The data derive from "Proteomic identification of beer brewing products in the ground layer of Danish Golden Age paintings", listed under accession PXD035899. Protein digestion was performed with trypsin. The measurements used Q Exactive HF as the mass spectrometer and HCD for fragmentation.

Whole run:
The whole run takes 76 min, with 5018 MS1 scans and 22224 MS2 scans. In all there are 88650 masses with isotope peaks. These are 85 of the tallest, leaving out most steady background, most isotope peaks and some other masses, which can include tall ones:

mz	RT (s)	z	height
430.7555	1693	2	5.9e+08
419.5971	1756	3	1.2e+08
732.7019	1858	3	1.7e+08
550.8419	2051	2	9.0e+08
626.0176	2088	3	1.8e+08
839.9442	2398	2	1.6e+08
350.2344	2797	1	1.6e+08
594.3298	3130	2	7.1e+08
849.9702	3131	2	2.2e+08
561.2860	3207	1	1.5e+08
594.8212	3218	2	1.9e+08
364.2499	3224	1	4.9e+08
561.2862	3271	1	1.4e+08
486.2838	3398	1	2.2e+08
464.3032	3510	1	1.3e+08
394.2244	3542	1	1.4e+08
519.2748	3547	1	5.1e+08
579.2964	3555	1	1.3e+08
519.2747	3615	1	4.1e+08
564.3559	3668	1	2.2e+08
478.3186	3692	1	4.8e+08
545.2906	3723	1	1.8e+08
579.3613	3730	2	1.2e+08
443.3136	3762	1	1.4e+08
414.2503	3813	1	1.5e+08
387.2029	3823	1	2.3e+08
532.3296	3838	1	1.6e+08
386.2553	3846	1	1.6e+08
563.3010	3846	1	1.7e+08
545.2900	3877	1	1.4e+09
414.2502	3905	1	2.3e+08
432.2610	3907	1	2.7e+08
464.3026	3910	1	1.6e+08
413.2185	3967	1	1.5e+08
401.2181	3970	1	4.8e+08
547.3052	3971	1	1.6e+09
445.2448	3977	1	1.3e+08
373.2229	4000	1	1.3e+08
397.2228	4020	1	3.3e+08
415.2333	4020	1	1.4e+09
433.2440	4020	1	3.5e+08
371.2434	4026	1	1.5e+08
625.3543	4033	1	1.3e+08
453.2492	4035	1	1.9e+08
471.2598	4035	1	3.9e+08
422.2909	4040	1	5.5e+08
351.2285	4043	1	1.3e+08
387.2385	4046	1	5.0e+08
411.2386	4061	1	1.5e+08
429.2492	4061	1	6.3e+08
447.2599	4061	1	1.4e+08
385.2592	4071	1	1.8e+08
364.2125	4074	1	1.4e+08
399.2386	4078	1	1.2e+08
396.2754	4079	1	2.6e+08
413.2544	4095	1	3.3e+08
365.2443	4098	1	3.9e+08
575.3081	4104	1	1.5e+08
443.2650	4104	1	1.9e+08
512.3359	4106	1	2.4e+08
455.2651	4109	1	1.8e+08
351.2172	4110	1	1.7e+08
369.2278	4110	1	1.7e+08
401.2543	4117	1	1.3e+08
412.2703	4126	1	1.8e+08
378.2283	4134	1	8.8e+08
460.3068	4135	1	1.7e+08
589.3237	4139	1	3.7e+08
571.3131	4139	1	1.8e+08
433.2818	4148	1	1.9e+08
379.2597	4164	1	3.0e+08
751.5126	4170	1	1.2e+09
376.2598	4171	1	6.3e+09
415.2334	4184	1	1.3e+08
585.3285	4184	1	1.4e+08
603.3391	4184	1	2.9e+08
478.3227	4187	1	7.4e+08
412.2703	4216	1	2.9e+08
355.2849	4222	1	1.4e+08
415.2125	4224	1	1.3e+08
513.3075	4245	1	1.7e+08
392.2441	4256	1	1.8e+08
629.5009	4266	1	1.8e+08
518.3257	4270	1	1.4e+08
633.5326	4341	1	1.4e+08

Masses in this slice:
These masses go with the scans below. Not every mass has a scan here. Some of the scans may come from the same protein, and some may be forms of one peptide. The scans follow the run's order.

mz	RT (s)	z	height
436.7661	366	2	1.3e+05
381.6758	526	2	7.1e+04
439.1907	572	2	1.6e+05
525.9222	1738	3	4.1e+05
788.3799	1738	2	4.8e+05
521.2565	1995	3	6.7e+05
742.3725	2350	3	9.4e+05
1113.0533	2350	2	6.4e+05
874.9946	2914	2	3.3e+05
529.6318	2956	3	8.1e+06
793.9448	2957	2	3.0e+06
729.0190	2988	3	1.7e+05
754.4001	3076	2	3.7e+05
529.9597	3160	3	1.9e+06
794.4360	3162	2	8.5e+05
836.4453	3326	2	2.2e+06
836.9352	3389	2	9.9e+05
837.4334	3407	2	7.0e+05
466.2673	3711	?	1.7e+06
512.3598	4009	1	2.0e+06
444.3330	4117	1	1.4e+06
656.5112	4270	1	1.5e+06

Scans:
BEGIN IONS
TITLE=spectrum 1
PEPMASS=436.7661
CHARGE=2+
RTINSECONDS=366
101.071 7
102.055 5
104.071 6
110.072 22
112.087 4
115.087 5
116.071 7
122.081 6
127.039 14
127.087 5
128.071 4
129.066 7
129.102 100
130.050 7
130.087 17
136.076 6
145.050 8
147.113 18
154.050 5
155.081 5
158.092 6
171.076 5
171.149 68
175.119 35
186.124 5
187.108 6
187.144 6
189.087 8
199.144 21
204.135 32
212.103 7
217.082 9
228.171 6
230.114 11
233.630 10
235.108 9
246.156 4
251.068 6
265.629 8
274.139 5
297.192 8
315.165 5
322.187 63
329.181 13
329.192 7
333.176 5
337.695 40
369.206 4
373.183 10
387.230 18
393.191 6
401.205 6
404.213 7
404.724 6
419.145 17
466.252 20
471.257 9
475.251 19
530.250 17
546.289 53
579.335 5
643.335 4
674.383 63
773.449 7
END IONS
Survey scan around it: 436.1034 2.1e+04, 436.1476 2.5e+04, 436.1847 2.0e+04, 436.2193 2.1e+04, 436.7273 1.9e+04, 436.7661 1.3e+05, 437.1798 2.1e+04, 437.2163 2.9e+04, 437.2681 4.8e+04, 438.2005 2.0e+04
Interpretation: VVKAAAEGK
Probability correct: 99%
From: Glyceraldehyde-3-phosphate dehydrogenase 3 (TDH3, P00359, Saccharomyces cerevisiae) (or a close relative)
Annotation: 102.06 immonium E, 129.10 y1-H2O, 130.09 y1-NH3, 147.11 y1, 171.15 a2, 186.12 y2-H2O, 187.11 y2-NH3, 199.14 b2, 204.14 y2, 228.17 internal VK, 315.17 y3-H2O, 329.18 y7-NH3 2+, 333.18 y3, 337.70 y7 2+, 387.23 y8 2+, 404.21 y4, 475.25 y5, 546.29 y6, 674.38 y7, 773.45 y8

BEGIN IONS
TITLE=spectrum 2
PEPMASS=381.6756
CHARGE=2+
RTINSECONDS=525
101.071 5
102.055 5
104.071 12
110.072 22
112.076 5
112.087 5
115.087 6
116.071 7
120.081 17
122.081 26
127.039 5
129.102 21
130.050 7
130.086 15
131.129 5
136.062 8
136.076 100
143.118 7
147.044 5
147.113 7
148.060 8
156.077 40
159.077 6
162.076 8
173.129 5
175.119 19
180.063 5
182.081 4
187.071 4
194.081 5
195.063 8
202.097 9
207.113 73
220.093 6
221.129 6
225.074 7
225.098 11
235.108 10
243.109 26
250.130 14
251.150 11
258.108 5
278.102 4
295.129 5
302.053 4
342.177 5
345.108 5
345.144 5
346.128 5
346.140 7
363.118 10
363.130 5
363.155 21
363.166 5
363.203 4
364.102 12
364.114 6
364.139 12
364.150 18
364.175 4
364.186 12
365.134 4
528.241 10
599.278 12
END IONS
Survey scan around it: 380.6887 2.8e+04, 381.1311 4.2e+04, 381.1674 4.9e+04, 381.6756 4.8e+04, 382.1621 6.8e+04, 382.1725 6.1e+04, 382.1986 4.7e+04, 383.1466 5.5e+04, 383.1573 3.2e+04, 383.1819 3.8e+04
Interpretation: YAGEVSH
Probability correct: 98%
From: Glyceraldehyde-3-phosphate dehydrogenase 3 (TDH3, P00359, Saccharomyces cerevisiae) (or a close relative)
Annotation: 102.06 immonium E, 110.07 immonium H, 136.08 immonium Y, 156.08 y1, 159.08 internal GE-CO, 187.07 internal GE, 207.11 a2, 225.10 y2-H2O, 235.11 b2, 243.11 y2, 258.11 internal AGE, 342.18 y3, 528.24 y5, 599.28 y6

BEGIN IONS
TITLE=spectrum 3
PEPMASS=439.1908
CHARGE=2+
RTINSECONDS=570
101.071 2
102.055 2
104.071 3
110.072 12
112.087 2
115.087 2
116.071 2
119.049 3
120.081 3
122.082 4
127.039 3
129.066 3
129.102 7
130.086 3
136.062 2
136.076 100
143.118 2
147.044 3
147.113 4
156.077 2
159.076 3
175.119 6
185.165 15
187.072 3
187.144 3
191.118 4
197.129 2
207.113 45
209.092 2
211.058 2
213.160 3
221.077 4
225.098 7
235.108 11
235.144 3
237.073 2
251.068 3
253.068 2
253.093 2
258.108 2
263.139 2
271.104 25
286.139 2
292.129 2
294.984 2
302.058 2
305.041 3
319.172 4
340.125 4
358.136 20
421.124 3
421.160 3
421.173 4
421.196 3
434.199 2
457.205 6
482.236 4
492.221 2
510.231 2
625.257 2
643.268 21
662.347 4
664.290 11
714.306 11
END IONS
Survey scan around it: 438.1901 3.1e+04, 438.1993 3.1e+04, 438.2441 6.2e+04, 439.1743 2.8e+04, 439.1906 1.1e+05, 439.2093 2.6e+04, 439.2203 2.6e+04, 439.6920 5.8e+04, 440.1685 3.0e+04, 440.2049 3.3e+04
Against scan 2, the neutral mass is about 115.03 Da heavier. The peaks in common include scan 2's b2. Moved by the same mass: that scan's y1 to 271.10 (y2 here), y2 to 358.14 (y3 here), y3 to 457.21 (y4 here), y5 to 643.27 (y6 here), y6 to 714.31 (y7 here).
Interpretation: YAGEVSHD
Probability correct: 99%
From: Glyceraldehyde-3-phosphate dehydrogenase 3 (TDH3, P00359, Saccharomyces cerevisiae) (or a close relative)
Annotation: 101.07 internal AG-CO, 102.06 immonium E, 110.07 immonium H, 129.07 internal AG, 136.08 immonium Y, 159.08 internal GE-CO, 187.07 internal GE, 207.11 a2, 225.10 internal SH, 235.11 b2, 253.09 y2-H2O, 258.11 internal AGE, 271.10 y2, 286.14 internal GEV, 292.13 b3, 340.13 y3-H2O, 358.14 y3, 421.17 b4, 457.21 y4, 625.26 y6-H2O, 643.27 y6, 714.31 y7

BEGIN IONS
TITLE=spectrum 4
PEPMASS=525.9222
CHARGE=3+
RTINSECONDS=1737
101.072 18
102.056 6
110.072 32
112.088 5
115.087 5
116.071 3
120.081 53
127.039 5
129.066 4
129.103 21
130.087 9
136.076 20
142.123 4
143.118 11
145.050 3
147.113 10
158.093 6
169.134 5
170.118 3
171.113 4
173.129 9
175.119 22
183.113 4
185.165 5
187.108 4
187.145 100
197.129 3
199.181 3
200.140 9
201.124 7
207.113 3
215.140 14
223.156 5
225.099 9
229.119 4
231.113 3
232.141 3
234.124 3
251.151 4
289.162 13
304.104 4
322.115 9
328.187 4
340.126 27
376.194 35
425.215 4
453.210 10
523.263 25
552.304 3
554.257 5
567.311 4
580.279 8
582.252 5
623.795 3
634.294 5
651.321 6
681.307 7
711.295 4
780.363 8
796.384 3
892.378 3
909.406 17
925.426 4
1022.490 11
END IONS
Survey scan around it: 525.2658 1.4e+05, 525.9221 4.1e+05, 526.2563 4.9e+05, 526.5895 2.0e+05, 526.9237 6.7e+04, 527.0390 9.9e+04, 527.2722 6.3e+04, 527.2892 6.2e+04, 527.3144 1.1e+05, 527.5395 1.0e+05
Interpretation: TLDSHIEEQFSGGR
Probability correct: 99%
From: 40S ribosomal protein S8 (CAMPLR22A2D_LOCUS2741, A0A9R1JGM9, Triticum aestivum)
Annotation: 101.07 immonium Q, 102.06 immonium E, 110.07 immonium H, 112.09 immonium R-NH3, 120.08 immonium F, 158.09 y1-NH3, 175.12 y1, 187.15 a2, 197.13 b2-H2O, 201.12 internal LD-CO, 215.14 b2, 223.16 internal HI-CO, 225.10 internal SH, 229.12 internal LD, 232.14 y2, 251.15 internal HI, 289.16 y3, 322.12 internal DSH-H2O, 340.13 internal DSH, 376.19 y4, 453.21 internal LDSH, 523.26 y5, 554.26 b5, 580.28 y10 2+, 623.80 y11 2+, 634.29 y6-NH3, 651.32 y6, 681.31 y12 2+, 780.36 y7, 796.38 b7, 892.38 y8-NH3, 909.41 y8, 925.43 b8, 1022.49 y9

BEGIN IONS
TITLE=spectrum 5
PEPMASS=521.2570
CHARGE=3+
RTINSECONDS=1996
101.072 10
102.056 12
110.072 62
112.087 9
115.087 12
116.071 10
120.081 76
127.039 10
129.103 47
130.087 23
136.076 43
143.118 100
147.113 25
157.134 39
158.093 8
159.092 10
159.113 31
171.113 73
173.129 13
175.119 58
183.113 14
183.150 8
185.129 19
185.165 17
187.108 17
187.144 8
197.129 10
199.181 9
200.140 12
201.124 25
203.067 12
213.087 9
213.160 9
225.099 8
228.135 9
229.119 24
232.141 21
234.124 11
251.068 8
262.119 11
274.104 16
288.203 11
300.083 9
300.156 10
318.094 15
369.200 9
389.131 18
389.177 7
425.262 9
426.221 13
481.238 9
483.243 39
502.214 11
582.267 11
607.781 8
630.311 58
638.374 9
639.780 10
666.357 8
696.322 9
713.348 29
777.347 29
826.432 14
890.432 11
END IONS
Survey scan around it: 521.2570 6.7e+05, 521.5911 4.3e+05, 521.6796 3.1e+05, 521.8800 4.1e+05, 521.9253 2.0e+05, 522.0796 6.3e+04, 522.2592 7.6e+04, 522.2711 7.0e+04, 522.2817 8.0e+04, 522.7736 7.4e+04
Interpretation: VALDSDALM[+15.9949]FGGHGR
Probability correct: 99%
From: 1,4-alpha-glucan branching enzyme (sbe1, Q9XGB2, Triticum aestivum)
Annotation: 110.07 immonium H, 112.09 immonium R-NH3, 120.08 immonium F, 143.12 a2, 157.13 internal AL-CO, 158.09 y1-NH3, 171.11 b2, 175.12 y1, 185.13 internal AL, 201.12 internal LD-CO, 203.07 internal DS, 229.12 internal LD, 232.14 y2, 262.12 internal FGG, 274.10 internal SDA, 300.08 internal DSD-H2O, 300.16 internal ALD, 318.09 internal DSD, 369.20 y3, 389.13 internal DSDA, 389.18 y7 2+, 426.22 y4, 481.24 y9 2+, 483.24 y5, 582.27 y11 2+, 607.78 y12-CH4SO 2+, 630.31 y6, 639.78 y12 2+, 696.32 y13 2+, 713.35 y7-CH4SO, 777.35 y7, 826.43 y8-CH4SO, 890.43 y8

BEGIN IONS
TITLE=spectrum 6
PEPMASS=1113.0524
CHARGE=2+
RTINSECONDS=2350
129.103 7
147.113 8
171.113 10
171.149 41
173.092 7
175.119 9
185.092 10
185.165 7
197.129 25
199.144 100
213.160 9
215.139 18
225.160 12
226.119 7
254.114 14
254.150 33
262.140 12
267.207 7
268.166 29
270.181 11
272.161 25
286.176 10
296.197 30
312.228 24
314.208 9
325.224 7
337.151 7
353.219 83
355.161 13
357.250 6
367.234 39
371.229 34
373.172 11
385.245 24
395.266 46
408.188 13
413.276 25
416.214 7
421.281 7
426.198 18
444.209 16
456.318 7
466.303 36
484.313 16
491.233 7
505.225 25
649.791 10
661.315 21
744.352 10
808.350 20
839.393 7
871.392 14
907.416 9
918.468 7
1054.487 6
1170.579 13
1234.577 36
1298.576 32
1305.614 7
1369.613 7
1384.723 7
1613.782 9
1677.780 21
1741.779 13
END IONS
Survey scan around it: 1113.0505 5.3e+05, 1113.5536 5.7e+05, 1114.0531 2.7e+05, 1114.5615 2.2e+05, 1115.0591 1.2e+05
Interpretation: VVITAPSSTAPM[+15.9949]FVM[+15.9949]GVNEDK
Probability correct: 99%
From: a variant or close relative of Glyceraldehyde-3-phosphate dehydrogenase 3 (TDH3, P00359, Saccharomyces cerevisiae)
Annotation: 129.10 y1-H2O, 147.11 y1, 171.15 a2, 173.09 internal TA, 185.09 internal PS, 185.17 internal VI-CO, 197.13 internal IT-H2O, 199.14 b2, 213.16 internal VI, 215.14 internal IT, 262.14 y2, 268.17 internal ITA-H2O, 286.18 internal ITA, 296.20 internal VIT-H2O, 312.23 b3, 314.21 internal VIT, 373.17 y3-H2O, 385.25 internal VITA, 395.27 b4-H2O, 413.28 b4, 444.21 internal PSSTA, 456.32 a5, 466.30 b5-H2O, 484.31 b5, 491.23 internal PM[+15.9949]FV, 505.23 y4, 649.79 y11 2+, 661.32 y6, 744.35 y7-CH4SO, 808.35 y7, 839.39 y16-CH4SO 2+, 871.39 y16 2+, 907.42 y8, 1054.49 y9, 1234.58 y11-CH4SO, 1298.58 y11, 1305.61 y12-CH4SO, 1369.61 y12, 1677.78 y16-CH4SO, 1741.78 y16

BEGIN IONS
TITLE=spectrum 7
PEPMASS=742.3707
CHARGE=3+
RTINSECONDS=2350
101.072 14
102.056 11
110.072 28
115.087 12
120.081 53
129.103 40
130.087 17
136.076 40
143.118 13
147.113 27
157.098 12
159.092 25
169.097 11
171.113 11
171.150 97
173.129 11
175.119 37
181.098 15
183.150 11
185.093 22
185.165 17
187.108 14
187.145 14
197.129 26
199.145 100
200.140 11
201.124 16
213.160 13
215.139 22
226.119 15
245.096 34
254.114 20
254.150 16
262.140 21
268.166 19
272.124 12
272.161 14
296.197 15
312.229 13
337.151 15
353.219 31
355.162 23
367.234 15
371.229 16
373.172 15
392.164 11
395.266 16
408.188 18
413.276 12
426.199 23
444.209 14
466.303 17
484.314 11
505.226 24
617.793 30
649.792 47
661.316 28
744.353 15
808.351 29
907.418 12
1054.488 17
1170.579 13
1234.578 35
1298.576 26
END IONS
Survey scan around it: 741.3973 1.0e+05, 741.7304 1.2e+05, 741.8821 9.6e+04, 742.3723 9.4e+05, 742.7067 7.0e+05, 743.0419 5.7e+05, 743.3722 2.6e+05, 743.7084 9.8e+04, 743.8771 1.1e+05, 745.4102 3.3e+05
The same neutral mass as scan 6, at another charge and at about the same time. Shared peaks include that scan's y2, y4, y6, y7, y8, y9, y11 and y11 2+.
Interpretation: VVITAPSSTAPM[+15.9949]FVM[+15.9949]GVNEDK
Probability correct: 99%
From: a variant or close relative of Glyceraldehyde-3-phosphate dehydrogenase 3 (TDH3, P00359, Saccharomyces cerevisiae)
Annotation: 102.06 immonium E, 120.08 immonium F, 129.10 y1-H2O, 130.09 y1-NH3, 147.11 y1, 157.10 internal GV, 169.10 internal AP, 171.15 a2, 185.09 internal PS, 185.17 internal VI-CO, 187.15 internal IT-CO, 197.13 internal IT-H2O, 199.15 b2, 213.16 internal VI, 215.14 internal IT, 245.10 internal PM[+15.9949], 254.11 internal PSS-H2O, 262.14 y2, 272.12 internal PSS, 312.23 b3, 373.17 y3-H2O, 392.16 internal PM[+15.9949]F, 395.27 b4-H2O, 413.28 b4, 444.21 internal PSSTA, 466.30 b5-H2O, 484.31 b5, 505.23 y4, 617.79 y11-CH4SO 2+, 649.79 y11 2+, 661.32 y6, 744.35 y7-CH4SO, 808.35 y7, 907.42 y8, 1054.49 y9, 1234.58 y11-CH4SO, 1298.58 y11

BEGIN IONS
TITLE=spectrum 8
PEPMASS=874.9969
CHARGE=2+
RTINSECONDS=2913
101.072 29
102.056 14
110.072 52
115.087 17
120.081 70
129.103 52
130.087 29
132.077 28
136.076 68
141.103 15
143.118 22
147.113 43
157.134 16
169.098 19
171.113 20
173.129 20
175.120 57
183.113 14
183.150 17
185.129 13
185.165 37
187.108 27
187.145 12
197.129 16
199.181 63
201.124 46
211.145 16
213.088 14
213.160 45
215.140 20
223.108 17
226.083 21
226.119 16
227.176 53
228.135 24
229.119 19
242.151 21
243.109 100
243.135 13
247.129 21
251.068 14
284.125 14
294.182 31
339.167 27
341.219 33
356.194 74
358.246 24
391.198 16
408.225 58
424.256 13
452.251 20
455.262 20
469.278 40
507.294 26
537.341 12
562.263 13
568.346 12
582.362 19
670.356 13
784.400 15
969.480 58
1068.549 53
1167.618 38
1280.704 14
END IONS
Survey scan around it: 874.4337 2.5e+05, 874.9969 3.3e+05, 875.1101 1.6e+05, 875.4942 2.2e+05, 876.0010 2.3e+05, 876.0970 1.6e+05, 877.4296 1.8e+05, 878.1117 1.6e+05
Interpretation: LLNQLVVGQNYVNFK
Probability correct: 75%
Annotation: 101.07 immonium Q, 120.08 immonium F, 129.10 y1-H2O, 130.09 y1-NH3, 136.08 immonium Y, 147.11 y1, 185.17 internal LV-CO, 199.18 a2, 213.16 internal LV, 227.18 b2, 228.14 internal LN, 242.15 internal QL, 243.11 internal NQ, 294.18 y2, 341.22 b3, 356.19 internal LNQ, 391.20 y3-NH3, 408.23 y3, 452.25 b4-NH3, 455.26 internal NQLV, 469.28 b4, 507.29 y4, 582.36 b5, 670.36 y5, 784.40 y6, 969.48 y8, 1068.55 y9, 1167.62 y10, 1280.70 y11

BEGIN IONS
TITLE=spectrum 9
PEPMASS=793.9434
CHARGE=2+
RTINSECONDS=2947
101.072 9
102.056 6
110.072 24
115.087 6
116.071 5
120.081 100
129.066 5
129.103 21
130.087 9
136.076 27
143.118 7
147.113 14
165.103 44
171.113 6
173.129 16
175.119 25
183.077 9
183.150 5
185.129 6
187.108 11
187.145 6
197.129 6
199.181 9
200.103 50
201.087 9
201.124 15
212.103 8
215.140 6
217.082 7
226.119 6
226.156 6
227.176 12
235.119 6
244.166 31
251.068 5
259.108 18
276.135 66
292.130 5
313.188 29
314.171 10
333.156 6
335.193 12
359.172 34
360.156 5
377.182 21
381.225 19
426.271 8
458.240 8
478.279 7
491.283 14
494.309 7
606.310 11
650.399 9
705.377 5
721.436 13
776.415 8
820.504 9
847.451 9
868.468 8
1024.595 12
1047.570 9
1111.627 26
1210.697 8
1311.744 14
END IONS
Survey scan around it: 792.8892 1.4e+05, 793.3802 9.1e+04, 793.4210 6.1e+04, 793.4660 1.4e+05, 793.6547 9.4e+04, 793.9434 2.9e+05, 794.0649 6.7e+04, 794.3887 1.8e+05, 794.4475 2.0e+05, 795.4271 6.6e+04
Interpretation: FQTVSGFVAGVLHPK
Probability correct: 99%
From: rRNA N-glycosylase (A0A3B6LWE2, Triticum aestivum)
Annotation: 101.07 immonium Q, 110.07 immonium H, 120.08 immonium F, 129.07 internal AG, 129.10 y1-H2O, 130.09 y1-NH3, 143.12 internal VA-CO, 147.11 y1, 171.11 internal VA, 173.13 internal TV-CO, 187.11 internal VS, 201.12 internal TV, 226.16 y2-H2O, 235.12 internal HP, 244.17 y2, 259.11 b2-NH3, 276.14 b2, 292.13 internal SGF, 359.17 b3-H2O, 360.16 b3-NH3, 377.18 b3, 381.23 y3, 458.24 b4-H2O, 494.31 y4, 650.40 y6, 721.44 y7, 820.50 y8, 1024.60 y10, 1111.63 y11, 1210.70 y12, 1311.74 y13

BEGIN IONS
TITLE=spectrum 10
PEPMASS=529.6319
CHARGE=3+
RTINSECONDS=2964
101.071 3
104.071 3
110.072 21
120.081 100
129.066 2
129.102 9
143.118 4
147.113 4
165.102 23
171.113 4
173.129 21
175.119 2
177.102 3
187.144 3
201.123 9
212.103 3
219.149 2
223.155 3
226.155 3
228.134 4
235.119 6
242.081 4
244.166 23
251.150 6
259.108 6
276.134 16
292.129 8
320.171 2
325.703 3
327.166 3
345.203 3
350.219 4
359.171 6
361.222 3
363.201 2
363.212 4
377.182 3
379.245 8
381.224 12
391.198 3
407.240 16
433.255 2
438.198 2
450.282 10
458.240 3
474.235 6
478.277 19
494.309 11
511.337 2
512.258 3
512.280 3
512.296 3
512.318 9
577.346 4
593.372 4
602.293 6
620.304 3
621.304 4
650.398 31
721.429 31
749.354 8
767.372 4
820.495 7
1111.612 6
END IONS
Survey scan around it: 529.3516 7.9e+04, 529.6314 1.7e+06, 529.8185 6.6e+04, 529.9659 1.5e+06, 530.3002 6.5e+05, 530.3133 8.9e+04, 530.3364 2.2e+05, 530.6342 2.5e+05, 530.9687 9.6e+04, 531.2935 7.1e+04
The same neutral mass as scan 9, in a different charge state and at about the same time. Shared peaks include that scan's b2, b3, y1, y2, y3, y4, y6 and y7.
Interpretation: FQTVSGFVAGVLHPK
Probability correct: 99%
From: rRNA N-glycosylase (A0A3B6LWE2, Triticum aestivum)
Annotation: 101.07 immonium Q, 110.07 immonium H, 120.08 immonium F, 129.07 internal AG, 129.10 y1-H2O, 143.12 internal VA-CO, 147.11 y1, 171.11 internal VA, 173.13 internal TV-CO, 201.12 internal TV, 223.16 internal LH-CO, 226.16 y2-H2O, 228.13 internal VAG, 235.12 internal HP, 244.17 y2, 251.15 internal LH, 259.11 b2-NH3, 276.13 b2, 292.13 internal SGF, 325.70 y6 2+, 350.22 internal VLH, 359.17 b3-H2O, 361.22 y7 2+, 363.21 y3-H2O, 377.18 b3, 381.22 y3, 391.20 internal VSGF, 407.24 internal GVLH, 458.24 b4-H2O, 494.31 y4, 593.37 y5, 602.29 b6-H2O, 620.30 b6, 650.40 y6, 721.43 y7, 749.35 b7-H2O, 767.37 b7

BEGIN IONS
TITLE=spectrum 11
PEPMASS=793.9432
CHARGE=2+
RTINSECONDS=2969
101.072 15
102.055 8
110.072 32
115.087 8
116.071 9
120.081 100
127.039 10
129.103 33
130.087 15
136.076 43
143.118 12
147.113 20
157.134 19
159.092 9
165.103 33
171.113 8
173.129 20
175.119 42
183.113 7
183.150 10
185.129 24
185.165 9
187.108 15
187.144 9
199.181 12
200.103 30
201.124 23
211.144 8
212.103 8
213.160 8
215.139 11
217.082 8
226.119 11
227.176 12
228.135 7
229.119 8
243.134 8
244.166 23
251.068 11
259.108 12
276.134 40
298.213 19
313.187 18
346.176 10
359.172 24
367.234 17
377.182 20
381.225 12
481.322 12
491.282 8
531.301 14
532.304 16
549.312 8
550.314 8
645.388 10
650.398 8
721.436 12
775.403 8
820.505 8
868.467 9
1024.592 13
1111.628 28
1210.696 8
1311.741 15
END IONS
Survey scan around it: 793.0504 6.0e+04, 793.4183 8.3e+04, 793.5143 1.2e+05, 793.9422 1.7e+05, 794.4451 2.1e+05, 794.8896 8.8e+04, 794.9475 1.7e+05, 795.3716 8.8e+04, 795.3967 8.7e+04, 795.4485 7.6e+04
Same precursor as scan 9 and at about the same time. Shared peaks include scan 9's y3, y6, y7, y8, y10, y11, y12 and y13.
Interpretation: FQTVSGFVAGVLHPK
Probability correct: 99%
From: rRNA N-glycosylase (A0A3B6LWE2, Triticum aestivum)
Annotation: 101.07 immonium Q, 110.07 immonium H, 120.08 immonium F, 129.10 y1-H2O, 130.09 y1-NH3, 147.11 y1, 228.14 internal VAG, 244.17 y2, 259.11 b2-NH3, 276.13 b2, 359.17 b3-H2O, 377.18 b3, 381.23 y3, 650.40 y6, 721.44 y7, 820.51 y8, 1024.59 y10, 1111.63 y11, 1210.70 y12, 1311.74 y13

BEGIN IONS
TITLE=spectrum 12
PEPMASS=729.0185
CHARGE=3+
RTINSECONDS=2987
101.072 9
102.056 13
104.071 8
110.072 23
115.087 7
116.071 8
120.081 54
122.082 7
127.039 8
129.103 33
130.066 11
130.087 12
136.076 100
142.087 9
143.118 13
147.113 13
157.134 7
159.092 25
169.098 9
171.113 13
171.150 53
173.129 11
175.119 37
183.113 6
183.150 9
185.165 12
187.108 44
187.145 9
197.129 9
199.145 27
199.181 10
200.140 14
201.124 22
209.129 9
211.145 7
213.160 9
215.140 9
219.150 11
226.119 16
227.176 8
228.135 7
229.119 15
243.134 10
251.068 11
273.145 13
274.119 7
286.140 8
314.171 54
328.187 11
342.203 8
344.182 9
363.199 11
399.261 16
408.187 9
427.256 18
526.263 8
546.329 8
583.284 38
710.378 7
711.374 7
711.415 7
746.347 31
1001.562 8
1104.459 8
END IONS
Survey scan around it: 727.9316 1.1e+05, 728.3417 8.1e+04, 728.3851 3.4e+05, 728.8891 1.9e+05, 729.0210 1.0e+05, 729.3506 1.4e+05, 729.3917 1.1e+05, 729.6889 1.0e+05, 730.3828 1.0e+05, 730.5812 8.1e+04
Interpretation: FVK[+58.0055]LVSWYDNEYGYSTR
Probability correct: 35%
From: Glyceraldehyde-3-phosphate dehydrogenase 3 (TDH3, P00359, Saccharomyces cerevisiae) (or a close relative), if the peptide is right
Annotation: 102.06 immonium E, 120.08 immonium F, 136.08 immonium Y, 159.09 immonium W, 175.12 y1, 219.15 a2, 363.20 y3, 399.26 internal VK[+58.0055]L, 526.26 y4, 546.33 b4, 583.28 y5, 746.35 y6, 1104.46 y9

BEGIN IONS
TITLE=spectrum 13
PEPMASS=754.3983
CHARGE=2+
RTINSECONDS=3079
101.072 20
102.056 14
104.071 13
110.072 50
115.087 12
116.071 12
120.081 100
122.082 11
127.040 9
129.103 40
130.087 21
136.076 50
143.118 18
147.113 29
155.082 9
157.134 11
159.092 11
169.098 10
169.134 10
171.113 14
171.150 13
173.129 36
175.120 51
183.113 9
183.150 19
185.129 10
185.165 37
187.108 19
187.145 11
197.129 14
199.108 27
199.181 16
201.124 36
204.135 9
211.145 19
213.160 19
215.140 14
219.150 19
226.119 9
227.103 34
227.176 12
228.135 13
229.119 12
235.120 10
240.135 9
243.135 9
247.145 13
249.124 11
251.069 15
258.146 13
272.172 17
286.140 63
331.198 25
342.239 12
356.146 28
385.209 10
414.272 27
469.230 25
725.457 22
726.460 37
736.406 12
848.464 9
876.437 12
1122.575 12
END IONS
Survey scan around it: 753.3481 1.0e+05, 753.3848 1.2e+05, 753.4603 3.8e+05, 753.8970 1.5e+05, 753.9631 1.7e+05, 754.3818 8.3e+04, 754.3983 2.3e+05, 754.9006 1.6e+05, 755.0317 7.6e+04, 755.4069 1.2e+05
Interpretation: GDLVFVFNFHPSK as its M+1 isotope
Probability correct: 40%
From: 1,4-alpha-glucan branching enzyme (sbe1, Q9XGB2, Triticum aestivum), if the peptide is right
Annotation: 110.07 immonium H, 120.08 immonium F, 129.10 y1-H2O, 130.09 y1-NH3, 147.11 y1, 258.15 a3, 286.14 b3, 331.20 y3, 385.21 b4, 876.44 y7, 1122.58 y9

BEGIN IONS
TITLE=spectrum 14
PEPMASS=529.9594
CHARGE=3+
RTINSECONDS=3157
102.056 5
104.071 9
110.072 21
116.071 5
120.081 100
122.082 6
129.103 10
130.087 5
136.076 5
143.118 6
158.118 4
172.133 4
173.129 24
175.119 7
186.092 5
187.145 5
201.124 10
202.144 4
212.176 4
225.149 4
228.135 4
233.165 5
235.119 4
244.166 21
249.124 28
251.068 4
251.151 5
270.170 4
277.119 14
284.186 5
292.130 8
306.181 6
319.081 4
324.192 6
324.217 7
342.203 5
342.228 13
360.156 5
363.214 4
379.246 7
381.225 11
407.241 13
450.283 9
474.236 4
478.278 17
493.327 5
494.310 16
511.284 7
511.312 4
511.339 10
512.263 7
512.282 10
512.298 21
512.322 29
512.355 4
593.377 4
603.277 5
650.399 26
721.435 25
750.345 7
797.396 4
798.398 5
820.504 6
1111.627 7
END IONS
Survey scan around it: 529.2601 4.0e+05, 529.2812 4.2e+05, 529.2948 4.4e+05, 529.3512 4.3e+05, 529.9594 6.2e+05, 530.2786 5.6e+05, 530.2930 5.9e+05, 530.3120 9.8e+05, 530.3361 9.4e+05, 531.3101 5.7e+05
Relative to scan 10, the neutral mass is about 0.98 Da heavier. Recurring here: that scan's y2, y3, y4, y5, y6 and y7. Moved by the same mass: scan 10's b2 to 277.12.
Interpretation: FQ[+0.9840]TVSGFVAGVLHPK
Probability correct: 98%
From: rRNA N-glycosylase (A0A3B6LWE2, Triticum aestivum)
Annotation: 110.07 immonium H, 120.08 immonium F, 129.10 y1-H2O, 130.09 y1-NH3, 173.13 internal TV-CO, 201.12 internal TV, 228.14 internal VAG, 235.12 internal HP, 244.17 y2, 249.12 a2, 251.15 internal LH, 277.12 b2, 292.13 internal SGF, 360.16 b3-H2O, 363.21 y3-H2O, 381.23 y3, 407.24 internal GVLH, 494.31 y4, 593.38 y5, 603.28 b6-H2O, 650.40 y6, 721.44 y7, 750.35 b7-H2O, 820.50 y8, 1111.63 y11

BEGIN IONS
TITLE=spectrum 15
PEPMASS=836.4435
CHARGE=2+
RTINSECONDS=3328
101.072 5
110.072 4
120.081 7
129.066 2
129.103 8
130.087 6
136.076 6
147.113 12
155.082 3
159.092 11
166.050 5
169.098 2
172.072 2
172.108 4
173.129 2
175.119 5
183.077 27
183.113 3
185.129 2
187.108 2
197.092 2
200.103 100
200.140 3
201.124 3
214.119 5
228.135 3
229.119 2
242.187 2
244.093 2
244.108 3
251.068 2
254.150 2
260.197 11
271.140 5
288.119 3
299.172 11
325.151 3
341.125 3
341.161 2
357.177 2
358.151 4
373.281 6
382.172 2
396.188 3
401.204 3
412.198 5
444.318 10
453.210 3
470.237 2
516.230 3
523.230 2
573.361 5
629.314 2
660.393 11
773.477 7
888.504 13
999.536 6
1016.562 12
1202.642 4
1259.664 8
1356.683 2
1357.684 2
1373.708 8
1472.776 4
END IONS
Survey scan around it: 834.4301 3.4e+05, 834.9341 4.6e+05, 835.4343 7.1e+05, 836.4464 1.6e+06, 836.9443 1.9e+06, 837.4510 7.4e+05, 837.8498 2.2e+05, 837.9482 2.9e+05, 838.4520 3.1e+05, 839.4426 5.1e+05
Interpretation: AQVNGWQDLSEALLK
Probability correct: 99%
From: rRNA N-glycosylase (A0A3B6LWE2, Triticum aestivum)
Annotation: 101.07 immonium Q, 129.10 y1-H2O, 130.09 y1-NH3, 147.11 y1, 159.09 immonium W, 172.07 internal NG, 172.11 a2, 173.13 internal LS-CO, 183.08 b2-NH3, 183.11 internal LS-H2O, 185.13 internal AL, 200.10 b2, 200.14 internal QV-CO, 201.12 internal LS, 214.12 internal VN, 228.14 internal QV, 229.12 internal DL, 242.19 y2-H2O, 244.09 internal QD, 244.11 internal GW, 260.20 y2, 271.14 internal VNG, 288.12 internal SEA, 299.17 b3, 357.18 internal QDL, 358.15 internal NGW, 373.28 y3, 396.19 b4-NH3, 401.20 internal LSEA, 444.32 y4, 453.21 b5-NH3, 470.24 b5, 573.36 y5, 660.39 y6, 773.48 y7, 888.50 y8, 999.54 y9-NH3, 1016.56 y9, 1202.64 y10, 1259.66 y11, 1356.68 y12-NH3, 1357.68 y12-NH3 13C, 1373.71 y12, 1472.78 y13

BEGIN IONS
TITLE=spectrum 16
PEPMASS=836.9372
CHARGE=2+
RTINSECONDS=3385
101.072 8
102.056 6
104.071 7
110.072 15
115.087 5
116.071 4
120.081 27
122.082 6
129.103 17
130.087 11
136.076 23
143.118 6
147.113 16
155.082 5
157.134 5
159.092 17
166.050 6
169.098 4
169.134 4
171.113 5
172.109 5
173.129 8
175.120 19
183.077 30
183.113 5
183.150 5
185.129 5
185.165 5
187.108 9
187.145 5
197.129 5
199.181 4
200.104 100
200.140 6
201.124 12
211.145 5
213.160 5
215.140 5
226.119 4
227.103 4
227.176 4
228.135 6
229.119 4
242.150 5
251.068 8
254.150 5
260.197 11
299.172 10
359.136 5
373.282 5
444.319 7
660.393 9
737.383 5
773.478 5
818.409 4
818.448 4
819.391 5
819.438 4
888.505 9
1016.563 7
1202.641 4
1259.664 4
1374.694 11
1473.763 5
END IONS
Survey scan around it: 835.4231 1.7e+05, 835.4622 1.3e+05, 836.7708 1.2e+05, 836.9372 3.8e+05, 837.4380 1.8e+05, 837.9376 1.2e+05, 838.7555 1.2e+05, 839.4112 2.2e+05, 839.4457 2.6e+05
Relative to scan 15, the neutral mass is about 0.99 Da heavier. Recurring here: that scan's y3, y4, y6, y7, y8, y9, y10 and y11. Shifted by that mass: that scan's y12 to 1374.69, y13 to 1473.76.
Interpretation: AQVN[+0.9840]GWQDLSEALLK
Probability correct: 90%
From: rRNA N-glycosylase (A0A3B6LWE2, Triticum aestivum)
Annotation: 101.07 immonium Q, 102.06 immonium E, 129.10 y1-H2O, 130.09 y1-NH3, 147.11 y1, 157.13 internal AL-CO, 159.09 immonium W, 172.11 a2, 173.13 internal LS-CO, 183.08 b2-NH3, 183.11 internal LS-H2O, 185.13 internal AL, 199.18 internal LL-CO, 200.10 b2, 200.14 internal QV-CO, 201.12 internal LS, 227.18 internal LL, 228.14 internal QV, 229.12 internal DL, 260.20 y2, 299.17 b3, 359.14 internal N[+0.9840]GW, 373.28 y3, 444.32 y4, 660.39 y6, 737.38 y13 2+, 773.48 y7, 888.51 y8, 1016.56 y9, 1202.64 y10, 1259.66 y11, 1374.69 y12, 1473.76 y13

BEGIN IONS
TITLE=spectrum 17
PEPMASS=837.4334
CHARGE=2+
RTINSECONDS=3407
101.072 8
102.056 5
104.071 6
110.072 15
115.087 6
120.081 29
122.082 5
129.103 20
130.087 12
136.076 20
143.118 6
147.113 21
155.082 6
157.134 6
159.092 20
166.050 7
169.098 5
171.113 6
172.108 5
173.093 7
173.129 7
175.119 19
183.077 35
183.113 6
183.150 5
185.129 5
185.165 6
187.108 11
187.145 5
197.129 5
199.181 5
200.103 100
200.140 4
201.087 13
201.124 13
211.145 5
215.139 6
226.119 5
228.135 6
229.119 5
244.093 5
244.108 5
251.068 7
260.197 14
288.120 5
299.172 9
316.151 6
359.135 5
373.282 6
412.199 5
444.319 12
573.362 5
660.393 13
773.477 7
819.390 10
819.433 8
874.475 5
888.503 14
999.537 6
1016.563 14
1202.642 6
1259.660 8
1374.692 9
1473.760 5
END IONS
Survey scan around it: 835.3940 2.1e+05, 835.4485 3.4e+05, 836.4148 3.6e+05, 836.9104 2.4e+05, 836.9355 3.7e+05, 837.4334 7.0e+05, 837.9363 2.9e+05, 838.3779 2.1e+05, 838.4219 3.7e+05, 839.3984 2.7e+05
Interpretation: AQVN[+0.9840]GWQDLSEALLK as its M+1 isotope
Probability correct: 90%
From: rRNA N-glycosylase (A0A3B6LWE2, Triticum aestivum)
Annotation: 101.07 immonium Q, 102.06 immonium E, 129.10 y1-H2O, 130.09 y1-NH3, 147.11 y1, 157.13 internal AL-CO, 159.09 immonium W, 172.11 a2, 173.09 internal EA-CO, 173.13 internal LS-CO, 183.08 b2-NH3, 183.11 internal LS-H2O, 185.13 internal AL, 200.10 b2, 200.14 internal QV-CO, 201.09 internal EA, 201.12 internal LS, 228.14 internal QV, 229.12 internal DL, 244.09 internal QD, 244.11 internal GW, 260.20 y2, 288.12 internal SEA, 299.17 b3, 316.15 internal DLS, 359.14 internal N[+0.9840]GW, 373.28 y3, 444.32 y4, 573.36 y5, 660.39 y6, 773.48 y7, 888.50 y8, 999.54 y9-NH3, 1016.56 y9, 1202.64 y10, 1259.66 y11, 1374.69 y12, 1473.76 y13

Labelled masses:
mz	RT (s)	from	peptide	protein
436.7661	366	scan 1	VVKAAAEGK	TDH3 (or a close relative)
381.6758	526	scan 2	YAGEVSH	TDH3 (or a close relative)
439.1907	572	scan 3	YAGEVSHD	TDH3 (or a close relative)
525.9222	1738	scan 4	TLDSHIEEQFSGGR	40S ribosomal protein S8 (A0A9R1JGM9)
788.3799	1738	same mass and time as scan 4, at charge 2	TLDSHIEEQFSGGR	40S ribosomal protein S8 (A0A9R1JGM9)
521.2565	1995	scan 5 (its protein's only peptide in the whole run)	VALDSDALM[+15.9949]FGGHGR	sbe1 (rests on one peptide)
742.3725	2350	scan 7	VVITAPSSTAPM[+15.9949]FVM[+15.9949]GVNEDK	a variant or close relative of TDH3
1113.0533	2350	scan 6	VVITAPSSTAPM[+15.9949]FVM[+15.9949]GVNEDK	a variant or close relative of TDH3
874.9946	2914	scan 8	LLNQLVVGQNYVNFK (uncertain)	-
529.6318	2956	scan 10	FQTVSGFVAGVLHPK	rRNA N-glycosylase (A0A3B6LWE2)
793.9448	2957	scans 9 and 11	FQTVSGFVAGVLHPK	rRNA N-glycosylase (A0A3B6LWE2)
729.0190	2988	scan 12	FVK[+58.0055]LVSWYDNEYGYSTR (only a guess)	TDH3 (or a close relative), if the peptide is right
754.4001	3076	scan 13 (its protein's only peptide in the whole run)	GDLVFVFNFHPSK as its M+1 isotope (only a guess)	sbe1, if the peptide is right (rests on one peptide)
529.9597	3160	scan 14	FQ[+0.9840]TVSGFVAGVLHPK	rRNA N-glycosylase (A0A3B6LWE2)
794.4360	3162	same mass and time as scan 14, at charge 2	FQ[+0.9840]TVSGFVAGVLHPK	rRNA N-glycosylase (A0A3B6LWE2)
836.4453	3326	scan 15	AQVNGWQDLSEALLK	rRNA N-glycosylase (A0A3B6LWE2)
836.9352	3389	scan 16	AQVN[+0.9840]GWQDLSEALLK	rRNA N-glycosylase (A0A3B6LWE2)
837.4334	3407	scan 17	AQVN[+0.9840]GWQDLSEALLK as its M+1 isotope	rRNA N-glycosylase (A0A3B6LWE2)
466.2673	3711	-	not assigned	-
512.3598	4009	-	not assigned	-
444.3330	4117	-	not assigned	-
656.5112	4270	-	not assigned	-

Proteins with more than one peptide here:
- Scans 1, 2, 3, 6 and 7: 4 peptides of Glyceraldehyde-3-phosphate dehydrogenase 3 (TDH3, P00359, Saccharomyces cerevisiae) or of its close relatives. Scan 12 may belong here too.
- Scans 9, 10, 11, 14, 15, 16 and 17: 2 peptides of rRNA N-glycosylase (A0A3B6LWE2, Triticum aestivum). These scans cover residues 179-193 and 206-220 of its 279 residues.